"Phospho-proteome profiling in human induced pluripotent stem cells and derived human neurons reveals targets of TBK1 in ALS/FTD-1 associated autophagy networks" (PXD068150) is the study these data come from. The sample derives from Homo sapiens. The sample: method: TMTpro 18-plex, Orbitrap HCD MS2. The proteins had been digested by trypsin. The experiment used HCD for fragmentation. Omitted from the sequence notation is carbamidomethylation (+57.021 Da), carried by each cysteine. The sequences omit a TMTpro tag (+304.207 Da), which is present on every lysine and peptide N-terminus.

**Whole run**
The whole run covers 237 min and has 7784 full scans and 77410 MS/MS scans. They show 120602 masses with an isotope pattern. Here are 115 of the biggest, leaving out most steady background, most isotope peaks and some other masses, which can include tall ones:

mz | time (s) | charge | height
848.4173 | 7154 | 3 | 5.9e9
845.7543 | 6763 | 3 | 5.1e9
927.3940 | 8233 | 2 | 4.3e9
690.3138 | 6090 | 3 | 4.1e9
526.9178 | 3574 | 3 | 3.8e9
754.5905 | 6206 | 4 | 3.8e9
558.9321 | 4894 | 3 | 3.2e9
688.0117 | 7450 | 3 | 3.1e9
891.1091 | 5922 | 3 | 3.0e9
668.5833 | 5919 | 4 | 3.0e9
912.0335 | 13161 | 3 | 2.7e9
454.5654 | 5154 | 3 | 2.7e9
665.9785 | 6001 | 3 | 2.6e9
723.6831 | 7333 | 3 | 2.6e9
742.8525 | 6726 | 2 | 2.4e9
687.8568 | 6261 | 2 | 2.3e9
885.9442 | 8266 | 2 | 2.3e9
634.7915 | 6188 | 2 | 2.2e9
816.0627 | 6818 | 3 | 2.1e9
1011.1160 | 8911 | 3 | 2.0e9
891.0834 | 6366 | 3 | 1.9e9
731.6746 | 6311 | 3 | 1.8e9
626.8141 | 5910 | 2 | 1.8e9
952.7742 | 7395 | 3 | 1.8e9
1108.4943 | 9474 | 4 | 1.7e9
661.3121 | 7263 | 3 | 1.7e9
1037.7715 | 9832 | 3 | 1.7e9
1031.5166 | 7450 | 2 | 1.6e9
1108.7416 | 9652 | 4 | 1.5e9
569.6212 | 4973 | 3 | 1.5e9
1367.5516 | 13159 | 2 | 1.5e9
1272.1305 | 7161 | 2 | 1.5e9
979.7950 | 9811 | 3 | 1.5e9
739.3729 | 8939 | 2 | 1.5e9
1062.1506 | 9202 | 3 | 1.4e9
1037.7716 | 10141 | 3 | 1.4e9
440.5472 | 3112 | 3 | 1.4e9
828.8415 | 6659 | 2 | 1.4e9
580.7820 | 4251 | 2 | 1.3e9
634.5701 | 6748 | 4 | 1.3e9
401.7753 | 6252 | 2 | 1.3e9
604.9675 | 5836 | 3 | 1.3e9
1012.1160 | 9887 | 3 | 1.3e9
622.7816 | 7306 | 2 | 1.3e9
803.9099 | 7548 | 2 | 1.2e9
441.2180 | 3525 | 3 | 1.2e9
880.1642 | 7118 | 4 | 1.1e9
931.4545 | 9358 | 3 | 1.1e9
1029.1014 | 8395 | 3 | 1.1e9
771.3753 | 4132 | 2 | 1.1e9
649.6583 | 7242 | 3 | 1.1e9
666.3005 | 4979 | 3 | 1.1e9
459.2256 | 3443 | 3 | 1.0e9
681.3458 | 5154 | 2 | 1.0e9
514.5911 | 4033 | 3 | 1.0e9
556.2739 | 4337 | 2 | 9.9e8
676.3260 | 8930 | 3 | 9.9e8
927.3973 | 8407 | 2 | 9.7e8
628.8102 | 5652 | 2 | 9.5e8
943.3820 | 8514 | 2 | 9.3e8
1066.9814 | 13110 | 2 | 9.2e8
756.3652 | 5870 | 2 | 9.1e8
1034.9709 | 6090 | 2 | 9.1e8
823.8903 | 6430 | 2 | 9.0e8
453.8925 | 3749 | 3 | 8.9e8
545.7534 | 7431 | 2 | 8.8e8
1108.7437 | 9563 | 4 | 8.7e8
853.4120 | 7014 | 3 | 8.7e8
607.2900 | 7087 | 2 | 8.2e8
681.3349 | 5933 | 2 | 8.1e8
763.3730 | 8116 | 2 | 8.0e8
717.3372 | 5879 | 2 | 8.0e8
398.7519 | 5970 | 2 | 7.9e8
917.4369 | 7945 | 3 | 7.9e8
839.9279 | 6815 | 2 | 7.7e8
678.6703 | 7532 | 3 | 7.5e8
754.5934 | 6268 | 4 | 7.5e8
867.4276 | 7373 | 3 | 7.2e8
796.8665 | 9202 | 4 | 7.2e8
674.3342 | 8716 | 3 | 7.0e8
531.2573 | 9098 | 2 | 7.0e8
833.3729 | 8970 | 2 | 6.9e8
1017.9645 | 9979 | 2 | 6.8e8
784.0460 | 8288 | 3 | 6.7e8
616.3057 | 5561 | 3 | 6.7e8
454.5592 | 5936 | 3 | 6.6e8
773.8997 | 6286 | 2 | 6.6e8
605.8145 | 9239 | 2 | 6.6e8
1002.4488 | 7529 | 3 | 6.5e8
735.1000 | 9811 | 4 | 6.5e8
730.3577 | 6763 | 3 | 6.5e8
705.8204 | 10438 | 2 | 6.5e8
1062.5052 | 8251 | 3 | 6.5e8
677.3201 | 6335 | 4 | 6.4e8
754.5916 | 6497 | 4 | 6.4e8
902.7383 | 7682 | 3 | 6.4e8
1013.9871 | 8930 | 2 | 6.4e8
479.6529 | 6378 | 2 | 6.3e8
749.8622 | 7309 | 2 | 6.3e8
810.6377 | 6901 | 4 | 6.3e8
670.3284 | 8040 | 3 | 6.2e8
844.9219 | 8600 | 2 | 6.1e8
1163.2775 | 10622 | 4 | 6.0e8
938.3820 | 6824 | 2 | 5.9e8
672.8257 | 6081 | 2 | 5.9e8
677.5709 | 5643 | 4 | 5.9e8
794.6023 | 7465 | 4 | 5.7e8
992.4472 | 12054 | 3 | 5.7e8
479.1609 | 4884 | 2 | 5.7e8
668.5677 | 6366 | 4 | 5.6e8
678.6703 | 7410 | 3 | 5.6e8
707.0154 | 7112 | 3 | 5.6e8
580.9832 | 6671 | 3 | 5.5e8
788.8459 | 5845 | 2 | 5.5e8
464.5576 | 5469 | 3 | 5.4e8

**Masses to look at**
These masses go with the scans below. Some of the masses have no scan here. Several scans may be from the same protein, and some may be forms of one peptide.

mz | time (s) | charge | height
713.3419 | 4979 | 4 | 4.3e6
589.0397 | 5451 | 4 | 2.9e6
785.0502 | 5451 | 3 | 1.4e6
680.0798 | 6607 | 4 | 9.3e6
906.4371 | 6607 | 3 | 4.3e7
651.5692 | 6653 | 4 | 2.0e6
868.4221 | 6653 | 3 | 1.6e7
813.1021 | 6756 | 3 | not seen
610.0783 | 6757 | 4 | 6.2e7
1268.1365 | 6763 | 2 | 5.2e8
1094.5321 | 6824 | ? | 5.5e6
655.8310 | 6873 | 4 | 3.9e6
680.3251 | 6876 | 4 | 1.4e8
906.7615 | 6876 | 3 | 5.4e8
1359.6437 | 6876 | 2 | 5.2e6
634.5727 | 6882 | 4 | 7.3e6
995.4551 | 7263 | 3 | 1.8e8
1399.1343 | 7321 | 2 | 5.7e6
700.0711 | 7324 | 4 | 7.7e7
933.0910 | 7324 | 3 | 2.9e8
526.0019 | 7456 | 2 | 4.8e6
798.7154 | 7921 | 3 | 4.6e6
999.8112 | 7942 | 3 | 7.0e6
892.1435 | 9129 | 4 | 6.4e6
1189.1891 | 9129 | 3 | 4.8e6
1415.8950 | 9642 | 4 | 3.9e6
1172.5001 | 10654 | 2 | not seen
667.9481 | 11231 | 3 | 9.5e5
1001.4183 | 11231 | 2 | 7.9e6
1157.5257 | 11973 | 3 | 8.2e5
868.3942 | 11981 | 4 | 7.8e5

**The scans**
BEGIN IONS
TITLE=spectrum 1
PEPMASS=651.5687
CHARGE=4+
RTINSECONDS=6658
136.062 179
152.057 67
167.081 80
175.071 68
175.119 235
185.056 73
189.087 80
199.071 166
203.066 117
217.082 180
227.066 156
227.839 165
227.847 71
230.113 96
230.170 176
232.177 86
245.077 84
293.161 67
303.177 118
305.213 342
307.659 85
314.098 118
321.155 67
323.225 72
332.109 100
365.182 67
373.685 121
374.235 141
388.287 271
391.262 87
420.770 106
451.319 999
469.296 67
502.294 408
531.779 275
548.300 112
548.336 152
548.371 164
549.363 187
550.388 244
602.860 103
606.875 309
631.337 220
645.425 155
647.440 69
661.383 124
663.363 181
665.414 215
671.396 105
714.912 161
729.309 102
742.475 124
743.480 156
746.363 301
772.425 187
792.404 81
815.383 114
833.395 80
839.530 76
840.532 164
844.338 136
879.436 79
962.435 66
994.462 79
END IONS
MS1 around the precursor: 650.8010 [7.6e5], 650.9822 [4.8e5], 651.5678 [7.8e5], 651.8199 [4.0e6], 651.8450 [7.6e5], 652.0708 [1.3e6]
Identified fragments:
mz,ion
305.21,whole tag
314.10,internal-EDS-H2O
332.11,internal-EDS
451.32,y1
502.29,b2-H3PO4
549.36,y4^2
550.39,y2
606.88,y5^2
631.34,b3-H3PO4
663.36,internal-DKD
665.41,y3
671.40,y6^2
714.91,y7^2
729.31,b3
746.36,b4-H3PO4
772.43,y8^2
792.40,internal-EDKD
833.40,b5-H3PO4
844.34,b4
962.44,b6-H3PO4
Assignment: S(ph)QEDSEDSEDKDVK
Chance of being right: 99%
Close rivals: none in contention

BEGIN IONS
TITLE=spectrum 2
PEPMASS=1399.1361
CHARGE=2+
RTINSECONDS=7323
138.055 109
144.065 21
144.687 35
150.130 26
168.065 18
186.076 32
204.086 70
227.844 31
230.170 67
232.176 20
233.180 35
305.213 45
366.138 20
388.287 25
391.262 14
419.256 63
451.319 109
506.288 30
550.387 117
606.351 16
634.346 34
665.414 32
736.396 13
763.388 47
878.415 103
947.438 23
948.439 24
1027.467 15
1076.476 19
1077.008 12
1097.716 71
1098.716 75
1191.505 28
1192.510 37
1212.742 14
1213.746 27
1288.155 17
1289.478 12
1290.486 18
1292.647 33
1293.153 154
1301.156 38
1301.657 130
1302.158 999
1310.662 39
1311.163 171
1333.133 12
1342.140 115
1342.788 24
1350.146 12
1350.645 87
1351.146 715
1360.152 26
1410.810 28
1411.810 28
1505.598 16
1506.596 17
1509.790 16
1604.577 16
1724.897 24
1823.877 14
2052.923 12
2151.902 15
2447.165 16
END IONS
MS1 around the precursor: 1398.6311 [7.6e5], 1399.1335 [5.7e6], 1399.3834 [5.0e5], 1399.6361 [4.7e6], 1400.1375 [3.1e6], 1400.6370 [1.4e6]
Against scan 1, the neutral mass is about 194.01 Da heavier. Recurring here: scan 1's y1, y2 and y3.
Identified fragments:
mz,ion
305.21,whole tag
391.26,a1
419.26,b1
451.32,y1
506.29,b2
550.39,y2
606.35,a3
634.35,b3
665.41,y3
763.39,b4
878.42,b5
947.44,b6-H3PO4
948.44,b6-H3PO4 iso1
1076.48,b7-H3PO4
1097.72,y4
1098.72,y4 iso1
1191.51,b8-H3PO4
1192.51,b8-H3PO4 iso1
1212.74,y5
1289.48,b8
1290.49,b8 iso1
1350.15,p-H3PO4^2
1410.81,y7-H3PO4
1411.81,y7-H3PO4 iso1
Assignment: NSQEDS(ph)EDS(ph)EDKDVK
Chance of being right: 99%
Close rivals: none in contention

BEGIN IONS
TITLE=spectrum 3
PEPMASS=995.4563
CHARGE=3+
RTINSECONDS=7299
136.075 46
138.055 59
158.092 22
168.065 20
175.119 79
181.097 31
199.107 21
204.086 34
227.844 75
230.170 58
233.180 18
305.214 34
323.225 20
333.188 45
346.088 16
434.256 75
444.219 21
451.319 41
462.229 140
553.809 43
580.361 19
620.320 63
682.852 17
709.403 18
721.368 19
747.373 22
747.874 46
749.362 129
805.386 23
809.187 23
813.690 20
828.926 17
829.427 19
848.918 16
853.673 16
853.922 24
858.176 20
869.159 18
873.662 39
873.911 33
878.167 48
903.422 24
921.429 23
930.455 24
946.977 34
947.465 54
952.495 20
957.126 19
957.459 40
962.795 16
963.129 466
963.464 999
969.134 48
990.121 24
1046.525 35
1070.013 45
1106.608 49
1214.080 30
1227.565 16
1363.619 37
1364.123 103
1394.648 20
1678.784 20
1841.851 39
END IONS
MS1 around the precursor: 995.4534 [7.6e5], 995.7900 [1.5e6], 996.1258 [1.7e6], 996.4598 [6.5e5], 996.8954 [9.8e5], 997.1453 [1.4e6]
Identified fragments:
mz,ion
136.08,imm Y
158.09,y1-NH3
175.12,y1
305.21,whole tag
333.19,y3
434.26,b1
444.22,y4-H2O
462.23,y4
553.81,y7^2
620.32,b3
682.85,y9^2
721.37,a4
747.37,y10^2
749.36,b4
947.47,b6
962.80,p-H3PO4^3
1046.53,b7
1106.61,y7
Assignment: EGEEPTVYS(ph)DEEEPKDESAR
Chance of being right: 55%
Close rivals: EGEEPTVY(ph)SDEEEPKDESAR (prob. 40%)

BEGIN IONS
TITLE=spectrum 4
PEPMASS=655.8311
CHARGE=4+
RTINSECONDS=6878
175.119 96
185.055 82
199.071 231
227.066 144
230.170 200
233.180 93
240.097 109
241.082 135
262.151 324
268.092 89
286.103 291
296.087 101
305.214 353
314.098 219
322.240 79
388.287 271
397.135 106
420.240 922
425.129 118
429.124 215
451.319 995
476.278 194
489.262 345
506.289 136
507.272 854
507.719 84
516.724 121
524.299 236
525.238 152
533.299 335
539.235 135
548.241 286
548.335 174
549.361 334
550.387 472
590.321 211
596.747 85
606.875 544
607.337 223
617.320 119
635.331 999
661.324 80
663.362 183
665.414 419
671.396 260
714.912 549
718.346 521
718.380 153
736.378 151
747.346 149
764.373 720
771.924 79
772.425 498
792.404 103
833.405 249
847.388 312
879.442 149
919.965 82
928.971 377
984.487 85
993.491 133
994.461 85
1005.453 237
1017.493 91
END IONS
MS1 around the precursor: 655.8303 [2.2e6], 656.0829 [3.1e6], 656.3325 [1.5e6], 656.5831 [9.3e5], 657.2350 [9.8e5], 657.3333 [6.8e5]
Relative to scan 2, the neutral mass is about 176.96 Da lighter. Recurring here: that scan's b2, y1, y2 and y3.
Identified fragments:
mz,ion
305.21,whole tag
451.32,y1
489.26,b2-NH3
506.29,b2
549.36,y4^2
550.39,y2
606.88,y5^2
617.32,b3
663.36,internal-DKD
665.41,y3
671.40,y6^2
714.91,y7^2
772.43,y8^2
792.40,internal-EDKD
928.97,y11-H2O^2
993.49,y12-H2O^2
Assignment: NSQ(-nh3)EDSEDSEDKDVK
Chance of being right: 60%
Close rivals: N(-nh3)SQEDSEDSEDKDVK (prob. 10%); none of these (prob. 30%)

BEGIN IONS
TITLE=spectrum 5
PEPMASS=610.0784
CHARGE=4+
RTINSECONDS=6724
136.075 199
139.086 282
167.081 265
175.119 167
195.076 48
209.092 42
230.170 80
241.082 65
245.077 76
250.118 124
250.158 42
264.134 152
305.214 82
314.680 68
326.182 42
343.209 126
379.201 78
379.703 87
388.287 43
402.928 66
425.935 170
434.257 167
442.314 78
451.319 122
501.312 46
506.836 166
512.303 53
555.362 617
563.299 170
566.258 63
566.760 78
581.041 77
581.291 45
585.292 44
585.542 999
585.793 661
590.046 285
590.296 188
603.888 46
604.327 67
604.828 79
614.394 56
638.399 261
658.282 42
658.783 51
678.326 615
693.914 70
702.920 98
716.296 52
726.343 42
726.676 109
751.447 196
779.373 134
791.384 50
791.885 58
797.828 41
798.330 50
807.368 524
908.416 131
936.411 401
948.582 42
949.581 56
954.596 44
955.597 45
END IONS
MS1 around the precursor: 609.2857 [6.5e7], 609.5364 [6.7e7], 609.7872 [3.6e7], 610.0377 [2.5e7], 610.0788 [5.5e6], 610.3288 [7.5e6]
Identified fragments:
mz,ion
264.13,internal-S(-h2o)PP
305.21,whole tag
402.93,y5^3
425.94,y6^3
434.26,b1
442.31,y2^2
451.32,y1
506.84,y3^2
555.36,y4^2
563.30,b2
603.89,y5^2
638.40,y6^2
678.33,b3
693.91,y7-H2O^2
702.92,y7^2
751.45,y8^2
779.37,a4
807.37,b4
908.42,a5
936.41,b5
Assignment: EEDEEPES(-h2o)PPEKK
Chance of being right: 90%
Close rivals: none in contention

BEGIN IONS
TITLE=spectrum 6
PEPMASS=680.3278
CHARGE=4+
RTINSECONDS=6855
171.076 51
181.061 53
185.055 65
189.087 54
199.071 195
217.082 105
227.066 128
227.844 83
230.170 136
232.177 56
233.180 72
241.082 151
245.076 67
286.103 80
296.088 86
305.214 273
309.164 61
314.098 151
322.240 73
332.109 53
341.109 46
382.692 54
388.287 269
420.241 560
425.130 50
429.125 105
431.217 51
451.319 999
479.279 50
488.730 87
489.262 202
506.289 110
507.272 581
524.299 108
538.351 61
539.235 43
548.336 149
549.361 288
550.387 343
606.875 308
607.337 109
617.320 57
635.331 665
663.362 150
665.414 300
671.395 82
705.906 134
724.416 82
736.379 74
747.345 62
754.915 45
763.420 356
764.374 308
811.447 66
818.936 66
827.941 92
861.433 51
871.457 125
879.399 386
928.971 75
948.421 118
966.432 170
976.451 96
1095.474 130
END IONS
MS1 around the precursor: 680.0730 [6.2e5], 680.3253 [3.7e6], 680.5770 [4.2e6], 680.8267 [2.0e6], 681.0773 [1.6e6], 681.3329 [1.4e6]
Relative to scan 2, the neutral mass is about 78.98 Da lighter. Shared peaks include scan 2's y1, y2 and y3.
Identified fragments:
mz,ion
189.09,internal-SE-CO
199.07,internal-SE-H2O
217.08,internal-SE
227.07,internal-ED-H2O
245.08,internal-ED
305.21,whole tag
314.10,internal-EDS-H2O
332.11,internal-EDS
420.24,b1
451.32,y1
479.28,a2
489.26,b2-H2O
507.27,b2
548.34,internal-DK
549.36,y4^2
550.39,y2
606.88,y5^2
607.34,a3
617.32,b3-H2O
635.33,b3
663.36,internal-DKD
665.41,y3
671.40,y6^2
705.91,y7-H2O^2
736.38,a4
747.35,b4-NH3
763.42,y8-H2O^2
764.37,b4
827.94,y9-H2O^2
871.46,y10-H3PO4^2
879.40,b5
928.97,y11-H3PO4^2
948.42,b6-H3PO4
Assignment: N(deam)SQEDS(ph)EDSEDKDVK
Chance of being right: 90%
Close rivals: none in contention

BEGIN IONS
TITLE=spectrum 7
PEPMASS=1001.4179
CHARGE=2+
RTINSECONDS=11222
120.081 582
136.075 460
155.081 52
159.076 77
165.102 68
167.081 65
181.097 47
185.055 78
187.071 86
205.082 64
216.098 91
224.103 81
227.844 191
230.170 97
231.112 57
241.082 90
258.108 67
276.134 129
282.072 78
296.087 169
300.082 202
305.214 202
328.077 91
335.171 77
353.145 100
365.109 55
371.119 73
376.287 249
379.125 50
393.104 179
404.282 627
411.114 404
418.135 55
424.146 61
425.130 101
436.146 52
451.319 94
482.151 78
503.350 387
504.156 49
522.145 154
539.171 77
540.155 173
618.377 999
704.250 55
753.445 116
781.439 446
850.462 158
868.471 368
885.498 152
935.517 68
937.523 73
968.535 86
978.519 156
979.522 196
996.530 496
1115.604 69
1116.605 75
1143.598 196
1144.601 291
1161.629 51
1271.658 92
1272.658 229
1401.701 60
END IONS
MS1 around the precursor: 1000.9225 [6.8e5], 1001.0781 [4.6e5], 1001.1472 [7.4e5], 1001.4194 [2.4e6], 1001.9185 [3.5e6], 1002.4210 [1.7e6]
Identified fragments:
mz,ion
120.08,imm F
136.08,imm Y
187.07,y2-H2O
205.08,y2
216.10,internal-SQ
258.11,internal-QE
276.13,internal-QF
305.21,whole tag
376.29,a1
404.28,b1
503.35,b2
504.16,y5-H3PO4
618.38,b3
753.45,a4
781.44,b4
850.46,b5-H2O
868.47,b5
968.54,a6
978.52,b6-H2O
996.53,b6
1115.60,a7
1116.61,a7 iso1
1143.60,b7
1271.66,b8
Assignment: VVDYSQFQES(ph)DDAD
Chance of being right: 99%
Close rivals: none in contention

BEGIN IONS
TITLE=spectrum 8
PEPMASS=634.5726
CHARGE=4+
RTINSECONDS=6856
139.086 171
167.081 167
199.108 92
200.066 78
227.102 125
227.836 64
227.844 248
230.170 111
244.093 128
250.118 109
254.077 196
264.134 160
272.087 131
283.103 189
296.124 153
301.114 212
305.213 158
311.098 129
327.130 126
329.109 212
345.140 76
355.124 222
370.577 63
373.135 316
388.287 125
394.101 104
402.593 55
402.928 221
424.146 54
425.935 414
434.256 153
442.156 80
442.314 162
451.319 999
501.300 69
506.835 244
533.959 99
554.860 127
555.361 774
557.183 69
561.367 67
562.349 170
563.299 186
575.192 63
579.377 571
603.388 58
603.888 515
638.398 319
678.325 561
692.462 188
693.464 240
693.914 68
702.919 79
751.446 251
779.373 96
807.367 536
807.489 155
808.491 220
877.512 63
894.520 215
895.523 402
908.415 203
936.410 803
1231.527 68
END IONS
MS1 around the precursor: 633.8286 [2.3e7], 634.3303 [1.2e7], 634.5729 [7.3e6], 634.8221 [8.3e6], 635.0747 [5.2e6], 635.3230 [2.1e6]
Relative to scan 5, this peptide measures about 97.98 Da heavier. Shared peaks include scan 5's b4, b5, y1, y2^2, y3^2, y4^2, y5^2 and y5^3.
Identified fragments:
mz,ion
199.11,internal-EP-CO
227.10,internal-EP
305.21,whole tag
370.58,y4^3
394.10,internal-PES(ph)
402.93,y5^3
434.26,b1
442.31,y2^2
451.32,y1
506.84,y3^2
533.96,y8^3
555.36,y4^2
562.35,internal-EK
563.30,b2
603.89,y5^2
638.40,y6-H3PO4^2
678.33,b3
702.92,y7-H3PO4^2
751.45,y8-H3PO4^2
779.37,a4
807.37,b4
908.42,a5
936.41,b5
1231.53,b8-H3PO4
Assignment: EEDEEPES(ph)PPEKK
Chance of being right: 99%
Close rivals: none in contention

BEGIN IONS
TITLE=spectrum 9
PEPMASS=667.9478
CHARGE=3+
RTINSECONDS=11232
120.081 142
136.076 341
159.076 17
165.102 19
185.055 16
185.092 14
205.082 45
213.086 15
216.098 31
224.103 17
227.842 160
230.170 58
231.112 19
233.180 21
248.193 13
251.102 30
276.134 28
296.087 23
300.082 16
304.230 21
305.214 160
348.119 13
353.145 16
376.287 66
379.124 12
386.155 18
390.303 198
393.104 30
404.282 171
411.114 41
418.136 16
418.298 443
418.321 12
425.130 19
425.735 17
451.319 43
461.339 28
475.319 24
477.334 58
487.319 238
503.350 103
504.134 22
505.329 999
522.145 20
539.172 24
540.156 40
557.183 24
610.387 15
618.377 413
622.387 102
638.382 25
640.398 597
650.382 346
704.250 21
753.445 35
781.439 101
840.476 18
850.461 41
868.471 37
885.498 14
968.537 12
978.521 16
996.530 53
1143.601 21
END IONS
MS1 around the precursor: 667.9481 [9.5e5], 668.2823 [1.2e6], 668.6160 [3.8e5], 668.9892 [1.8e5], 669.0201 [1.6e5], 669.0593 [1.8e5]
Same neutral mass as scan 7, in a different charge state and at about the same time. Shared peaks include that scan's b1, b2, b3, b4, b5, b6, b7 and y2.
Identified fragments:
mz,ion
120.08,imm F
136.08,imm Y
205.08,y2
305.21,whole tag
376.29,a1
404.28,b1
503.35,b2
618.38,b3
753.45,a4
781.44,b4
840.48,a5
850.46,b5-H2O
868.47,b5
968.54,a6
978.52,b6-H2O
996.53,b6
1143.60,b7
Assignment: VVDYSQFQES(ph)DDAD
Chance of being right: 99%
Close rivals: none in contention

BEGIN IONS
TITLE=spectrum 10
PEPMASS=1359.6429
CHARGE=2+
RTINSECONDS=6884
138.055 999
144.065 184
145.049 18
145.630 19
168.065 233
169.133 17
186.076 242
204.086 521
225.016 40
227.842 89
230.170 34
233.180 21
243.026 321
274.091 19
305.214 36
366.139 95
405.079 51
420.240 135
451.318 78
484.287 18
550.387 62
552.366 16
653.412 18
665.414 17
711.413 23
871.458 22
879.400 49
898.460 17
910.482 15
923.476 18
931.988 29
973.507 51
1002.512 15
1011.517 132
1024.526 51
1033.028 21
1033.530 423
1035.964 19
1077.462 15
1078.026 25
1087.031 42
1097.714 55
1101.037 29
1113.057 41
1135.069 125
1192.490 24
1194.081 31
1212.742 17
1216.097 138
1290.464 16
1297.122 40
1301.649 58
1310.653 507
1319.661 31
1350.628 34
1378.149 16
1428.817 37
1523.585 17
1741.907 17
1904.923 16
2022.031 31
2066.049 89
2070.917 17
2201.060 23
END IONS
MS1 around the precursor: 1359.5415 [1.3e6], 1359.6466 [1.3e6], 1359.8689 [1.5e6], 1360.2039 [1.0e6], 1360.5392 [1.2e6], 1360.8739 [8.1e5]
Same neutral mass as scan 6, at another charge and at about the same time. A modification may sit on another residue here, which would move the fragments between the two sites. Recurring here: that scan's b1, y1, y2 and y3.
Identified fragments:
mz,ion
305.21,whole tag
420.24,b1
451.32,y1
550.39,y2
665.41,y3
871.46,y10-H2O^2
1035.96,b13-H3PO4^2
1077.46,b7-H3PO4
1097.71,y4
1101.04,y14-H3PO4^2
1192.49,b8-H3PO4
1212.74,y5
1290.46,b8
1310.65,p-H3PO4^2
1350.63,p-H2O^2
1428.82,y7
1523.59,b11-H3PO4
1741.91,y10-H2O
2070.92,b13-H3PO4
2201.06,y14-H3PO4
Assignment: N(deam)S(ph)QEDSEDSEDKDVK
Chance of being right: 90%
Close rivals: none in contention

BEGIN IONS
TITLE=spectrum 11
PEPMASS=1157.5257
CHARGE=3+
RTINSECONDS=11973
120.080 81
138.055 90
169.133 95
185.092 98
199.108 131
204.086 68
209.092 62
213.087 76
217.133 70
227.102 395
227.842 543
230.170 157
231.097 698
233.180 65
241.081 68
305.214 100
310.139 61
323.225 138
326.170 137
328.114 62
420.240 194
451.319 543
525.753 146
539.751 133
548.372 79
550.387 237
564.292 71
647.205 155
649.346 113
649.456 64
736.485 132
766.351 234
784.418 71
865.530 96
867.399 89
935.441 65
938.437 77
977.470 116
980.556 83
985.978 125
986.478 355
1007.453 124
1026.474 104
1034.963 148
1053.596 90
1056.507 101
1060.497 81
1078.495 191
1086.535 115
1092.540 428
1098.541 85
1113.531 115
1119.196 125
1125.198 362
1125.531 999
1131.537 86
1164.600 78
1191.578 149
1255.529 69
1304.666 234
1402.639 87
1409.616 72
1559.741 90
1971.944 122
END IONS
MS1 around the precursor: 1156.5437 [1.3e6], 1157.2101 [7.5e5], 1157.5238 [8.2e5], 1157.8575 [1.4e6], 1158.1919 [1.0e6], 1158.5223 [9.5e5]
Identified fragments:
mz,ion
120.08,imm F
305.21,whole tag
420.24,b1
451.32,y1
564.29,b3
766.35,b5
1026.47,y13-NH3^2
Assignment: DSGSDEDFLMEDDDDSDYGSSKK selected as M+1
Chance of being right: 55%
Close rivals: none of these (prob. 45%)

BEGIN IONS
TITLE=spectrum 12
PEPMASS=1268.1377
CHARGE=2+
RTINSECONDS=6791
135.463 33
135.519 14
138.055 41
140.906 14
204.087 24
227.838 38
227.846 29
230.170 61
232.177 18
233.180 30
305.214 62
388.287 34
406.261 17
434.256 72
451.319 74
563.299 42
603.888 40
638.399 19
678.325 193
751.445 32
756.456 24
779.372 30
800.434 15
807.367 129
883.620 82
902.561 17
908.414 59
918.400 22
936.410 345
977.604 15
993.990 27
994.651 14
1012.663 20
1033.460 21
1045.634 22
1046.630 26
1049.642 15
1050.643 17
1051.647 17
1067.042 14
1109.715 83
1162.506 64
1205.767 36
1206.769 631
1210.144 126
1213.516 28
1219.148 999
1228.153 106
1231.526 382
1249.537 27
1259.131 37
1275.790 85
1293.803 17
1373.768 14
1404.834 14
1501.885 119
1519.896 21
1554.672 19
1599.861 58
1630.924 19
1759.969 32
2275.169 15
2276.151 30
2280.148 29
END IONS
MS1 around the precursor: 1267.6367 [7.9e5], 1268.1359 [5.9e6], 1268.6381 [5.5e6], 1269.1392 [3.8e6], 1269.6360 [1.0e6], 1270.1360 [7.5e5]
Same neutral mass as scan 8, in a different charge state. Shared peaks include that scan's b1, b2, b3, b4, b5 and y1.
Identified fragments:
mz,ion
305.21,whole tag
406.26,a1
434.26,b1
451.32,y1
563.30,b2
638.40,y6-H3PO4^2
678.33,b3
751.45,y8-H3PO4^2
756.46,internal-PPEK
779.37,a4
800.43,y8^2
807.37,b4
883.62,y2
908.41,a5
918.40,b5-H2O
936.41,b5
993.99,b12-H3PO4^2
994.65,y3-H2O
1012.66,y3
1033.46,b6
1109.72,y4
1162.51,b7
1206.77,y5
1219.15,p-H3PO4^2
1231.53,b8-H3PO4
1259.13,p-H2O^2
1275.79,y6-H3PO4
1373.77,y6
1404.83,y7-H3PO4
1501.89,y8-H3PO4
1554.67,b11-H3PO4
1599.86,y8
1630.92,y9-H3PO4
1759.97,y10-H3PO4
Assignment: EEDEEPES(ph)PPEKK
Chance of being right: 99%
Close rivals: none in contention

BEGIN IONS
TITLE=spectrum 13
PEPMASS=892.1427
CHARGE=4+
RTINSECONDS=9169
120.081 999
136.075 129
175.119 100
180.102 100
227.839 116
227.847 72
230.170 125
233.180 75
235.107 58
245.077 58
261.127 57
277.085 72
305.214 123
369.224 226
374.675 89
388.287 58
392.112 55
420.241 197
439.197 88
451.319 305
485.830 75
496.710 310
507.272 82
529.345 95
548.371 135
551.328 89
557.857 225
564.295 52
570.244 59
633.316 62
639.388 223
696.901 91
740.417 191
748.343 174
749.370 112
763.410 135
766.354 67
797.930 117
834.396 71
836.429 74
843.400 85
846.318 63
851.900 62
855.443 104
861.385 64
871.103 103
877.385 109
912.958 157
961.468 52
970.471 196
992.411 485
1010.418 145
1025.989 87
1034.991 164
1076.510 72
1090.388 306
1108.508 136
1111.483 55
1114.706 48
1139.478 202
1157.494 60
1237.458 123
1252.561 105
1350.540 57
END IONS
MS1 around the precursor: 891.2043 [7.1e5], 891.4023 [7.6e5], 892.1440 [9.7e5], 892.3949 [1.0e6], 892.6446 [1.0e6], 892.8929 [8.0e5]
Identified fragments:
mz,ion
120.08,imm F
136.08,imm Y
245.08,internal-DE
261.13,internal-LM(ox)
277.09,internal-M(ox)E
305.21,whole tag
392.11,internal-M(ox)ED
420.24,b1
451.32,y1
485.83,y3^2
507.27,b2
529.35,y4^2
557.86,y5^2
564.30,b3
633.32,b4-H3PO4
639.39,y6^2
696.90,y7^2
740.42,y8^2
748.34,b5-H3PO4
797.93,y9^2
846.32,b5
855.44,y10^2
877.39,b6-H3PO4
912.96,y11^2
961.47,y12-H2O^2
970.47,y12^2
992.41,b7-H3PO4
1025.99,y13-H2O^2
1034.99,y13^2
1076.51,y14-CH4SO^2
1090.39,b7
1108.51,y14^2
1114.71,y5
1139.48,b8-H3PO4
1237.46,b8
1252.56,b9-H3PO4
1350.54,b9
Assignment: DSGS(ph)DEDFLM(ox)EDDDDSDYGSSKK
Chance of being right: 99%
Close rivals: none in contention

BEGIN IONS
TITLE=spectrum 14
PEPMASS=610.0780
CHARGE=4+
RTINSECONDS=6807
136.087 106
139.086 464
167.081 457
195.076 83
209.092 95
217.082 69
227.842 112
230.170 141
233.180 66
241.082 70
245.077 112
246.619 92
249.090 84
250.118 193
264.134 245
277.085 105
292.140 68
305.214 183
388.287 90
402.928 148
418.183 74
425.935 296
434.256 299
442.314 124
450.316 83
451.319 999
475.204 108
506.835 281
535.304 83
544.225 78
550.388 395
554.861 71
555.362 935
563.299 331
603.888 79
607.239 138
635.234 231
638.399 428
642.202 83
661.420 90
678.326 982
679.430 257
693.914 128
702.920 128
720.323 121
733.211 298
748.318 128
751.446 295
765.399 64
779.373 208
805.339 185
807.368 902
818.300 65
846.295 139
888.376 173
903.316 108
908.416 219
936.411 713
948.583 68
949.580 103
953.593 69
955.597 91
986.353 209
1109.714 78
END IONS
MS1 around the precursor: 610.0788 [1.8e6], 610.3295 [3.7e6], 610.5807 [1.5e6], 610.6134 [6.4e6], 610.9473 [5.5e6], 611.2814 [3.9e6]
Same precursor as scan 5. Recurring here: scan 5's y3^2, y4^2, y5^2, y5^3, y6^2, y6^3, y7^2 and y8^2.
Identified fragments:
mz,ion
139.09,internal-S(-h2o)P-CO
167.08,internal-S(-h2o)P
217.08,internal-ED-CO
245.08,internal-ED
264.13,internal-S(-h2o)PP
305.21,whole tag
402.93,y5^3
425.94,y6^3
434.26,b1
442.31,y2^2
451.32,y1
506.84,y3^2
535.30,a2
555.36,y4^2
563.30,b2
603.89,y5^2
638.40,y6^2
678.33,b3
693.91,y7-H2O^2
702.92,y7^2
751.45,y8^2
779.37,a4
807.37,b4
908.42,a5
936.41,b5
1109.71,y4
Assignment: EEDEEPES(-h2o)PPEKK
Chance of being right: 90%
Close rivals: none in contention

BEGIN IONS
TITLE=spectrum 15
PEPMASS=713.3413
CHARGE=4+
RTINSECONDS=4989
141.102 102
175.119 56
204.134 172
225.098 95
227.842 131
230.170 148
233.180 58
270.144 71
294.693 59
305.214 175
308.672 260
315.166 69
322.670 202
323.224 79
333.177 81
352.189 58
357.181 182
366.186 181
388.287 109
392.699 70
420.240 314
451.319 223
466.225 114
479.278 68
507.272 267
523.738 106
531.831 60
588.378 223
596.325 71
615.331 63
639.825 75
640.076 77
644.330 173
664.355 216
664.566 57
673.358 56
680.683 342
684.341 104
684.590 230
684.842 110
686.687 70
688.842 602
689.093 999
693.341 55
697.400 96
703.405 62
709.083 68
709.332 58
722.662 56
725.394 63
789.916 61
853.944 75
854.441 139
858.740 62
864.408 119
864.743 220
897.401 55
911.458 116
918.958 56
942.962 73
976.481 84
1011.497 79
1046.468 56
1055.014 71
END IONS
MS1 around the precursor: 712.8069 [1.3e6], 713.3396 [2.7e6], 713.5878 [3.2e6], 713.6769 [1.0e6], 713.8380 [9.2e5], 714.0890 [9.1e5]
Identified fragments:
mz,ion
294.69,y2^2
305.21,whole tag
322.67,b3^2
357.18,b4-H2O^2
366.19,b4^2
392.70,b5-H2O^2
420.24,b1
451.32,y1
466.23,b6^2
479.28,a2
507.27,b2
523.74,b7^2
588.38,y2
644.33,b3
688.84,p-H3PO4^4
689.09,p-H3PO4^4 iso1
697.40,y6^2
703.41,y3
709.08,p-NH3^4
709.33,p-NH3^4 iso1
853.94,y9-H3PO4^2
854.44,y9-H3PO4^2 iso1
911.46,y10-H3PO4^2
1011.50,y12-H3PO4^2
1046.47,b7
1055.01,y13-H3PO4^2
Assignment: DSHSAEDS(ph)EDEKEDHK
Chance of being right: 90%
Close rivals: none in contention

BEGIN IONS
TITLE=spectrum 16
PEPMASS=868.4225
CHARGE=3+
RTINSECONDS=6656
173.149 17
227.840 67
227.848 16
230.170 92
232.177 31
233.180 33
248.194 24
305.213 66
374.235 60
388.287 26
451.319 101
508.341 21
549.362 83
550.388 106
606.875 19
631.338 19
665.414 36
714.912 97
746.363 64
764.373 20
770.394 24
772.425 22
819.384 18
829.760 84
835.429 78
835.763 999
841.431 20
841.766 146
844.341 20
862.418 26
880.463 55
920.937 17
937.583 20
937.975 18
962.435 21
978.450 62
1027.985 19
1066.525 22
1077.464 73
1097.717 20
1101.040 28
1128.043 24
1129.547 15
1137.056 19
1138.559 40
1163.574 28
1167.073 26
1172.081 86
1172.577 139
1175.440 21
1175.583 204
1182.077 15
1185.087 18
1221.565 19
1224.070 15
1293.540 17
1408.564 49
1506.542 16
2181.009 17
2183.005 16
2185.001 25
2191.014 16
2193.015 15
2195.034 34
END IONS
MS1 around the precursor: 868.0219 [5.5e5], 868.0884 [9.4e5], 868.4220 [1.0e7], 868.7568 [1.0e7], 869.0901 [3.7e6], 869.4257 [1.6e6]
Same neutral mass as scan 1, in a different charge state and at about the same time. Recurring here: scan 1's b4, y1, y2, y3, y4^2, y5^2, y7^2 and y8^2.
Identified fragments:
mz,ion
305.21,whole tag
451.32,y1
549.36,y4^2
550.39,y2
606.88,y5^2
631.34,b3-H3PO4
665.41,y3
714.91,y7^2
746.36,b4-H3PO4
772.43,y8^2
835.76,p-H3PO4^3
844.34,b4
862.42,p-H2O^3
880.46,y10^2
920.94,b11-H3PO4^2
937.98,y11^2
962.44,b6-H3PO4
978.45,b12-H3PO4^2
1027.99,b13-H3PO4^2
1066.53,y13^2
1077.46,b7-H3PO4
1097.72,y4
1175.44,b7
1293.54,b9-H3PO4
1408.56,b10-H3PO4
1506.54,b10
Assignment: S(ph)QEDSEDSEDKDVK
Chance of being right: 99%
Close rivals: none in contention

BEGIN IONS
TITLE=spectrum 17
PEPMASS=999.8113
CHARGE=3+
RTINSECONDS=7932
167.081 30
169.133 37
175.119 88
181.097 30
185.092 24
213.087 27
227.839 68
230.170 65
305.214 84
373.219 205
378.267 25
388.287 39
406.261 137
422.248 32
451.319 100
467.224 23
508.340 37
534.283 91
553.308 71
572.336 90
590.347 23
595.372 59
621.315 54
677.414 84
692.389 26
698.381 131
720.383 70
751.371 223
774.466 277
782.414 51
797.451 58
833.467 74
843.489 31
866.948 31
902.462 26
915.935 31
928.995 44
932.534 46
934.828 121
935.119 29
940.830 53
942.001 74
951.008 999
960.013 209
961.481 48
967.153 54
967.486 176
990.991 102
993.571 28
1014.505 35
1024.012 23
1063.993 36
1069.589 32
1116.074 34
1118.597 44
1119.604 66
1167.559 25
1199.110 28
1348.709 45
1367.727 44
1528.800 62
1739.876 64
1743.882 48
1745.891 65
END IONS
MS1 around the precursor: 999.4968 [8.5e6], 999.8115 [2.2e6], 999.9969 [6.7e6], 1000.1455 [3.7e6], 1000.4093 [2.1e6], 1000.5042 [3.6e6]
Identified fragments:
mz,ion
305.21,whole tag
378.27,a1
406.26,b1
422.25,y5-H3PO4^2
451.32,y1
572.34,b3-H3PO4
677.41,y3
774.47,y4
843.49,y5-H3PO4
866.95,b10-H3PO4^2
915.94,b10^2
967.15,p-H3PO4^3
967.49,p-H3PO4^3 iso1
1069.59,y7-H3PO4
1167.56,y7
Assignment: TPS(ph)PKEEDEEPES(ph)PPEK
Chance of being right: 90%
Close rivals: none in contention

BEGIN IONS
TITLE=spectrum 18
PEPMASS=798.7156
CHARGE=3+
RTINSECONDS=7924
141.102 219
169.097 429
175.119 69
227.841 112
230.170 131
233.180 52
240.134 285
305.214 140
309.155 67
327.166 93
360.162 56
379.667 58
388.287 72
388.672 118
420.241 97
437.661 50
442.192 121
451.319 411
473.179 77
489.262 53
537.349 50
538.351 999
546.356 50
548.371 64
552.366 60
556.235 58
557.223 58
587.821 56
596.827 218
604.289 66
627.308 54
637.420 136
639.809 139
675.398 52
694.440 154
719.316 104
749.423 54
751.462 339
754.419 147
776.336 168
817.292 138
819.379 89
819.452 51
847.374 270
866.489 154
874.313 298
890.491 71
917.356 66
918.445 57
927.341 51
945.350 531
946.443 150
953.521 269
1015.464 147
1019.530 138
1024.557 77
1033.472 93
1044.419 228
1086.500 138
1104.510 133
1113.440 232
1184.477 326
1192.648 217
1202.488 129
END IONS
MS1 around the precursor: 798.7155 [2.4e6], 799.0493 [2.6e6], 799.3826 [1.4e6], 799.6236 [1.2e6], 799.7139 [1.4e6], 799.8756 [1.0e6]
Identified fragments:
mz,ion
141.10,internal-AP-CO
169.10,internal-AP
240.13,internal-APA
305.21,whole tag
327.17,internal-SAPA
420.24,b1
442.19,internal-PAASD
451.32,y1
489.26,b2-H3PO4
538.35,y2
587.82,y10-H2O^2
596.83,y10^2
604.29,b3-H3PO4
637.42,y3
694.44,y4
719.32,b4-H3PO4
751.46,y5
776.34,b5-H3PO4
817.29,b4
847.37,b6-H3PO4
866.49,y6
874.31,b5
917.36,a6
927.34,b6-H2O
945.35,b6
946.44,b7-H3PO4
953.52,y7
1024.56,y8
1033.47,b8-H3PO4
1044.42,b7
1104.51,b9-H3PO4
1113.44,b8-H2O
1184.48,b9-H2O
1192.65,y10
1202.49,b9
Assignment: DS(ph)DDGAVSAPAASDGGVSK
Chance of being right: 99%
Close rivals: none in contention

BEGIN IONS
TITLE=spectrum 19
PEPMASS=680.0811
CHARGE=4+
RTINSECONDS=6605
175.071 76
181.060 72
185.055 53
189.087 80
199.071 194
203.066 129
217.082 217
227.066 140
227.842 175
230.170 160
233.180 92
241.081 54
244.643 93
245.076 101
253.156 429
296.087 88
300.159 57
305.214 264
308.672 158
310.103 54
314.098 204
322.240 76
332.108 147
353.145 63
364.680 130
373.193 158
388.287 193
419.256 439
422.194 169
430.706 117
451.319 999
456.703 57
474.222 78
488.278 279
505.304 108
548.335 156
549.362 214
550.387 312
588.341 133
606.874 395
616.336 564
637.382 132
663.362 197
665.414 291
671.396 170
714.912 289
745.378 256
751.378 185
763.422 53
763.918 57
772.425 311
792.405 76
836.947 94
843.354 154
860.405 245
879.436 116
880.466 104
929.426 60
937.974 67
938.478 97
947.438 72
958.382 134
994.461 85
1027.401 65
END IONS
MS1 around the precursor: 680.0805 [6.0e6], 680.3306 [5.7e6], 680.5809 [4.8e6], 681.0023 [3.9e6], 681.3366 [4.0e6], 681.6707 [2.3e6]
Against scan 2, the neutral mass is about 79.96 Da lighter. Recurring here: scan 2's b1, y1, y2 and y3.
Identified fragments:
mz,ion
175.07,internal-DS-CO
185.06,internal-DS-H2O
189.09,internal-SE-CO
199.07,internal-SE-H2O
203.07,internal-DS
217.08,internal-SE
227.07,internal-ED-H2O
245.08,internal-ED
305.21,whole tag
314.10,internal-EDS-H2O
332.11,internal-EDS
419.26,b1
451.32,y1
488.28,b2-H3PO4
548.34,internal-DK
549.36,y4^2
550.39,y2
606.87,y5^2
616.34,b3-H3PO4
663.36,internal-DKD
665.41,y3
671.40,y6^2
714.91,y7^2
745.38,b4-H3PO4
763.42,y8-H2O^2
763.92,y8-NH3^2
772.43,y8^2
792.41,internal-EDKD
836.95,y9^2
843.35,b4
860.41,b5-H3PO4
880.47,y10^2
937.97,y11^2
938.48,y11^2 iso1
947.44,b6-H3PO4
958.38,b5
1027.40,b6-H2O
Assignment: NS(ph)QEDSEDSEDKDVK
Chance of being right: 99%
Close rivals: none in contention

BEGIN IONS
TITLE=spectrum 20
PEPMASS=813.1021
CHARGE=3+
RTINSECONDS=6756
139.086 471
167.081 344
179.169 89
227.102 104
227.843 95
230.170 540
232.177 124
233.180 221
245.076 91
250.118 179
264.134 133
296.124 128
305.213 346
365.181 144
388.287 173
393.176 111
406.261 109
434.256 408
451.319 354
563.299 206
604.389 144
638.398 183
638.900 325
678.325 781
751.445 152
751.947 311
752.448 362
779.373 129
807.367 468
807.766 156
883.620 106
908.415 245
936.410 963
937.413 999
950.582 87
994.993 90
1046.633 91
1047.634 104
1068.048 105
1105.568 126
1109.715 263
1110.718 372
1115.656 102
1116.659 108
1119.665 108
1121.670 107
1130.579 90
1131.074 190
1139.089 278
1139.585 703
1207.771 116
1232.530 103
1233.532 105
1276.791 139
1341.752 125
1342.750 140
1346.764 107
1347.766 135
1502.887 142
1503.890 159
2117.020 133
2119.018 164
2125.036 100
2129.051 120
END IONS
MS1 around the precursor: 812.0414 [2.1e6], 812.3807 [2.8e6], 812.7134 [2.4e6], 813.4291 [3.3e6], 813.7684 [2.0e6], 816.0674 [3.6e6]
The same neutral mass as scan 5, at another charge. Recurring here: scan 5's b1, b2, b3, b4, b5, y1, y6^2 and y8^2.
Identified fragments:
mz,ion
264.13,internal-S(-h2o)PP
296.12,internal-PES(-h2o)
305.21,whole tag
393.18,internal-PES(-h2o)P
406.26,a1
434.26,b1
451.32,y1
563.30,b2
638.40,y6^2
678.33,b3
751.45,y8^2
779.37,a4
807.37,b4
883.62,y2
908.42,a5
936.41,b5
937.41,b5 iso1
1109.72,y4
Assignment: EEDEEPES(-h2o)PPEKK
Chance of being right: 85%
Close rivals: none of these (prob. 15%)

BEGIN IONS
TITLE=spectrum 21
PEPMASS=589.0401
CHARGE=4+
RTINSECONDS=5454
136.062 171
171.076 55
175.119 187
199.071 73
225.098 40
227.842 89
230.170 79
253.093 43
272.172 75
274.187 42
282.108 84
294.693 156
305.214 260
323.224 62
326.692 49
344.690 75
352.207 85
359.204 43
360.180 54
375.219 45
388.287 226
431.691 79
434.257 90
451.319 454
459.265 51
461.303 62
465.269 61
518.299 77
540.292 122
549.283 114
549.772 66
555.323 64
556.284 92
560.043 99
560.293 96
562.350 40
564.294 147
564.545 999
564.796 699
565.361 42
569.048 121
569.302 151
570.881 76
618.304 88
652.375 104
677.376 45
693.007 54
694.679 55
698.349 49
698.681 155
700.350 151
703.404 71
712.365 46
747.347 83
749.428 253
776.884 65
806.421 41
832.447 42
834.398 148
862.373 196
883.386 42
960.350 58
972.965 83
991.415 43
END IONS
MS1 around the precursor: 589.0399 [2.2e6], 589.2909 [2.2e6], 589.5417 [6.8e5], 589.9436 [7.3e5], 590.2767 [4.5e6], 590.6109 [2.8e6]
Against scan 15, this peptide measures about 497.20 Da lighter. Shared peaks include scan 15's y1, y2^2 and y3.
Identified fragments:
mz,ion
294.69,y2^2
305.21,whole tag
352.21,y3^2
434.26,b1
451.32,y1
465.27,y6^3
549.28,b2
564.55,p-H3PO4^4
564.80,p-H3PO4^4 iso1
618.30,b3-H3PO4
677.38,internal-DEK
703.40,y3
712.37,b7-H3PO4^2
747.35,b4-H3PO4
776.88,b8-H3PO4^2
806.42,internal-EDEK
832.45,y4
834.40,b9-H3PO4^2
862.37,b5-H3PO4
883.39,b9^2
960.35,b5
991.42,b6-H3PO4
Assignment: EDS(ph)EDEKEDHK
Chance of being right: 99%
Close rivals: none in contention

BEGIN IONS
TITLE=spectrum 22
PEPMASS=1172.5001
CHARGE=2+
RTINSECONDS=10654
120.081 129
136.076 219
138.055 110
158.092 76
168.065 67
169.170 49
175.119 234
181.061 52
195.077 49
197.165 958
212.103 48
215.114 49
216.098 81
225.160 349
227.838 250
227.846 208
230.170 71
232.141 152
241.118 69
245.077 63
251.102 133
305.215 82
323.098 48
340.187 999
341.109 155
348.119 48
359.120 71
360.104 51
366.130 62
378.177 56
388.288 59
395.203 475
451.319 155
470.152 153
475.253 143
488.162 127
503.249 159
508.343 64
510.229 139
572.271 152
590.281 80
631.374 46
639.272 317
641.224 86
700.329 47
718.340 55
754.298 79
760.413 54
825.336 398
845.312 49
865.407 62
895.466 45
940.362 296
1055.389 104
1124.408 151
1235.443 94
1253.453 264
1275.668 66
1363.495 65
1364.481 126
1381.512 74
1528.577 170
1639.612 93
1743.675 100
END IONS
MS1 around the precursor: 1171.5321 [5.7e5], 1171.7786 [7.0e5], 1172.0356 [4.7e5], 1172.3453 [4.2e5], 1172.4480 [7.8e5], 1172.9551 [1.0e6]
Identified fragments:
mz,ion
120.08,imm F
136.08,imm Y
158.09,y1-NH3
175.12,y1
215.11,y2-NH3
232.14,y2
305.22,whole tag
360.10,internal-DED
378.18,y3-NH3
395.20,y3
510.23,y4
639.27,y5
754.30,y6
825.34,y7
940.36,y8
1055.39,y9
1124.41,y10-H2O
1253.45,y11-H2O
1381.51,y12-H2O
1528.58,y13-H2O
1743.68,y15-H2O
Assignment: DYSQFQESDDADEDYGR
Chance of being right: 90%
Close rivals: none in contention

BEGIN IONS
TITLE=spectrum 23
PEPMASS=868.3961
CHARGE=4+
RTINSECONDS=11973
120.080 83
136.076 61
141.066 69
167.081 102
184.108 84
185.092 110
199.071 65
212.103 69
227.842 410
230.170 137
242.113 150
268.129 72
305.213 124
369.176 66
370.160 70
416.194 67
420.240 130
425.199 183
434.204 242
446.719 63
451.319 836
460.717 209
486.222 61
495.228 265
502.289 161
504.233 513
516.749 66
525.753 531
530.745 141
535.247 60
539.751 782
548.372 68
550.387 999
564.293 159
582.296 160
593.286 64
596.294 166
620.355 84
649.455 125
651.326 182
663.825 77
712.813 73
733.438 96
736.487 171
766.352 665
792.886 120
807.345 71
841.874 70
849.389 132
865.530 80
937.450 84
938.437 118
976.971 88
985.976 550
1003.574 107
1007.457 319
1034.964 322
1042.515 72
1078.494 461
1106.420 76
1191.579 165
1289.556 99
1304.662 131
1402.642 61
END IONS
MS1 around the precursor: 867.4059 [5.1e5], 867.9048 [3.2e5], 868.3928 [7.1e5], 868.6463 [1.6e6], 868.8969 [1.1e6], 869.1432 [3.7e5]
Identified fragments:
mz,ion
120.08,imm F
136.08,imm Y
305.21,whole tag
420.24,b1
451.32,y1
564.29,b3
651.33,b4
766.35,b5
Assignment: DSGSDEDFLMEDDDDSDYGSSKK selected as M+1
Chance of being right: 60%
Close rivals: none of these (prob. 40%)

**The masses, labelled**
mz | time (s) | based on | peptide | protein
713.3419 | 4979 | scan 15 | DSHSAEDS(ph)EDEKEDHK | NUCKS1
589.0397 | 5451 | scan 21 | EDS(ph)EDEKEDHK | NUCKS1
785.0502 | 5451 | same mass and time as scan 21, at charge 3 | EDS(ph)EDEKEDHK | NUCKS1
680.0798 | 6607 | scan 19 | NS(ph)QEDSEDSEDKDVK | NUCKS1
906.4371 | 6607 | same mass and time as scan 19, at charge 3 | NS(ph)QEDSEDSEDKDVK | NUCKS1
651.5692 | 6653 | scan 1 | S(ph)QEDSEDSEDKDVK | NUCKS1
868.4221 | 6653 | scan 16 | S(ph)QEDSEDSEDKDVK | NUCKS1
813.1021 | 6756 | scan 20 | EEDEEPES(-h2o)PPEKK | NUCKS1
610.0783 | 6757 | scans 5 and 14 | EEDEEPES(-h2o)PPEKK | NUCKS1
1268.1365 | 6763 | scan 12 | EEDEEPES(ph)PPEKK | NUCKS1
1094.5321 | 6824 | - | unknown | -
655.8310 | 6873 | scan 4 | NSQ(-nh3)EDSEDSEDKDVK (uncertain) | NUCKS1, if the peptide is right
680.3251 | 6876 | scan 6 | N(deam)SQEDS(ph)EDSEDKDVK | NUCKS1
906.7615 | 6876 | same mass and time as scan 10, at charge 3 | N(deam)S(ph)QEDSEDSEDKDVK | NUCKS1
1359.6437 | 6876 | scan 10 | N(deam)S(ph)QEDSEDSEDKDVK | NUCKS1
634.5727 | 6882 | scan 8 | EEDEEPES(ph)PPEKK | NUCKS1
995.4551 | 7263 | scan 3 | EGEEPTVYS(ph)DEEEPKDESAR (site uncertain) | PGRMC1
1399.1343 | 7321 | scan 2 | NSQEDS(ph)EDS(ph)EDKDVK | NUCKS1
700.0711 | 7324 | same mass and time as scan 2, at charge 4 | NSQEDS(ph)EDS(ph)EDKDVK | NUCKS1
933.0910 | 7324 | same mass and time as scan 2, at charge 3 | NSQEDS(ph)EDS(ph)EDKDVK | NUCKS1
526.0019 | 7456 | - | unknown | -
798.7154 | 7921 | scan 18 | DS(ph)DDGAVSAPAASDGGVSK | TOE1
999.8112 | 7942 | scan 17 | TPS(ph)PKEEDEEPES(ph)PPEK | NUCKS1
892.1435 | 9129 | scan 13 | DSGS(ph)DEDFLM(ox)EDDDDSDYGSSKK | NUCKS1
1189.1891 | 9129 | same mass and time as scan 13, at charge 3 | DSGS(ph)DEDFLM(ox)EDDDDSDYGSSKK | NUCKS1
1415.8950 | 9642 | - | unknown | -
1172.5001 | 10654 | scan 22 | DYSQFQESDDADEDYGR | NUCKS1
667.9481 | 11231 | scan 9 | VVDYSQFQES(ph)DDAD | NUCKS1
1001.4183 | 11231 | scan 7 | VVDYSQFQES(ph)DDAD | NUCKS1
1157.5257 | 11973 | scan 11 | DSGSDEDFLMEDDDDSDYGSSKK selected as M+1 (uncertain) | NUCKS1, if the peptide is right
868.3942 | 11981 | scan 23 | DSGSDEDFLMEDDDDSDYGSSKK selected as M+1 (uncertain) | NUCKS1, if the peptide is right

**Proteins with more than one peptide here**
- Scans 1, 2, 5, 6, 7, 8, 9, 10, 12, 13, 14, 15, 16, 17, 19, 20, 21 and 22: 9 peptides of Nuclear ubiquitous casein and cyclin-dependent kinase substrate 1 (NUCKS1, Q9H1E3). These scans cover residues 10-28, 53-67, 72-87, 129-151 and 202-219 of its 243 residues. Scans 4, 11 and 23 may belong here too.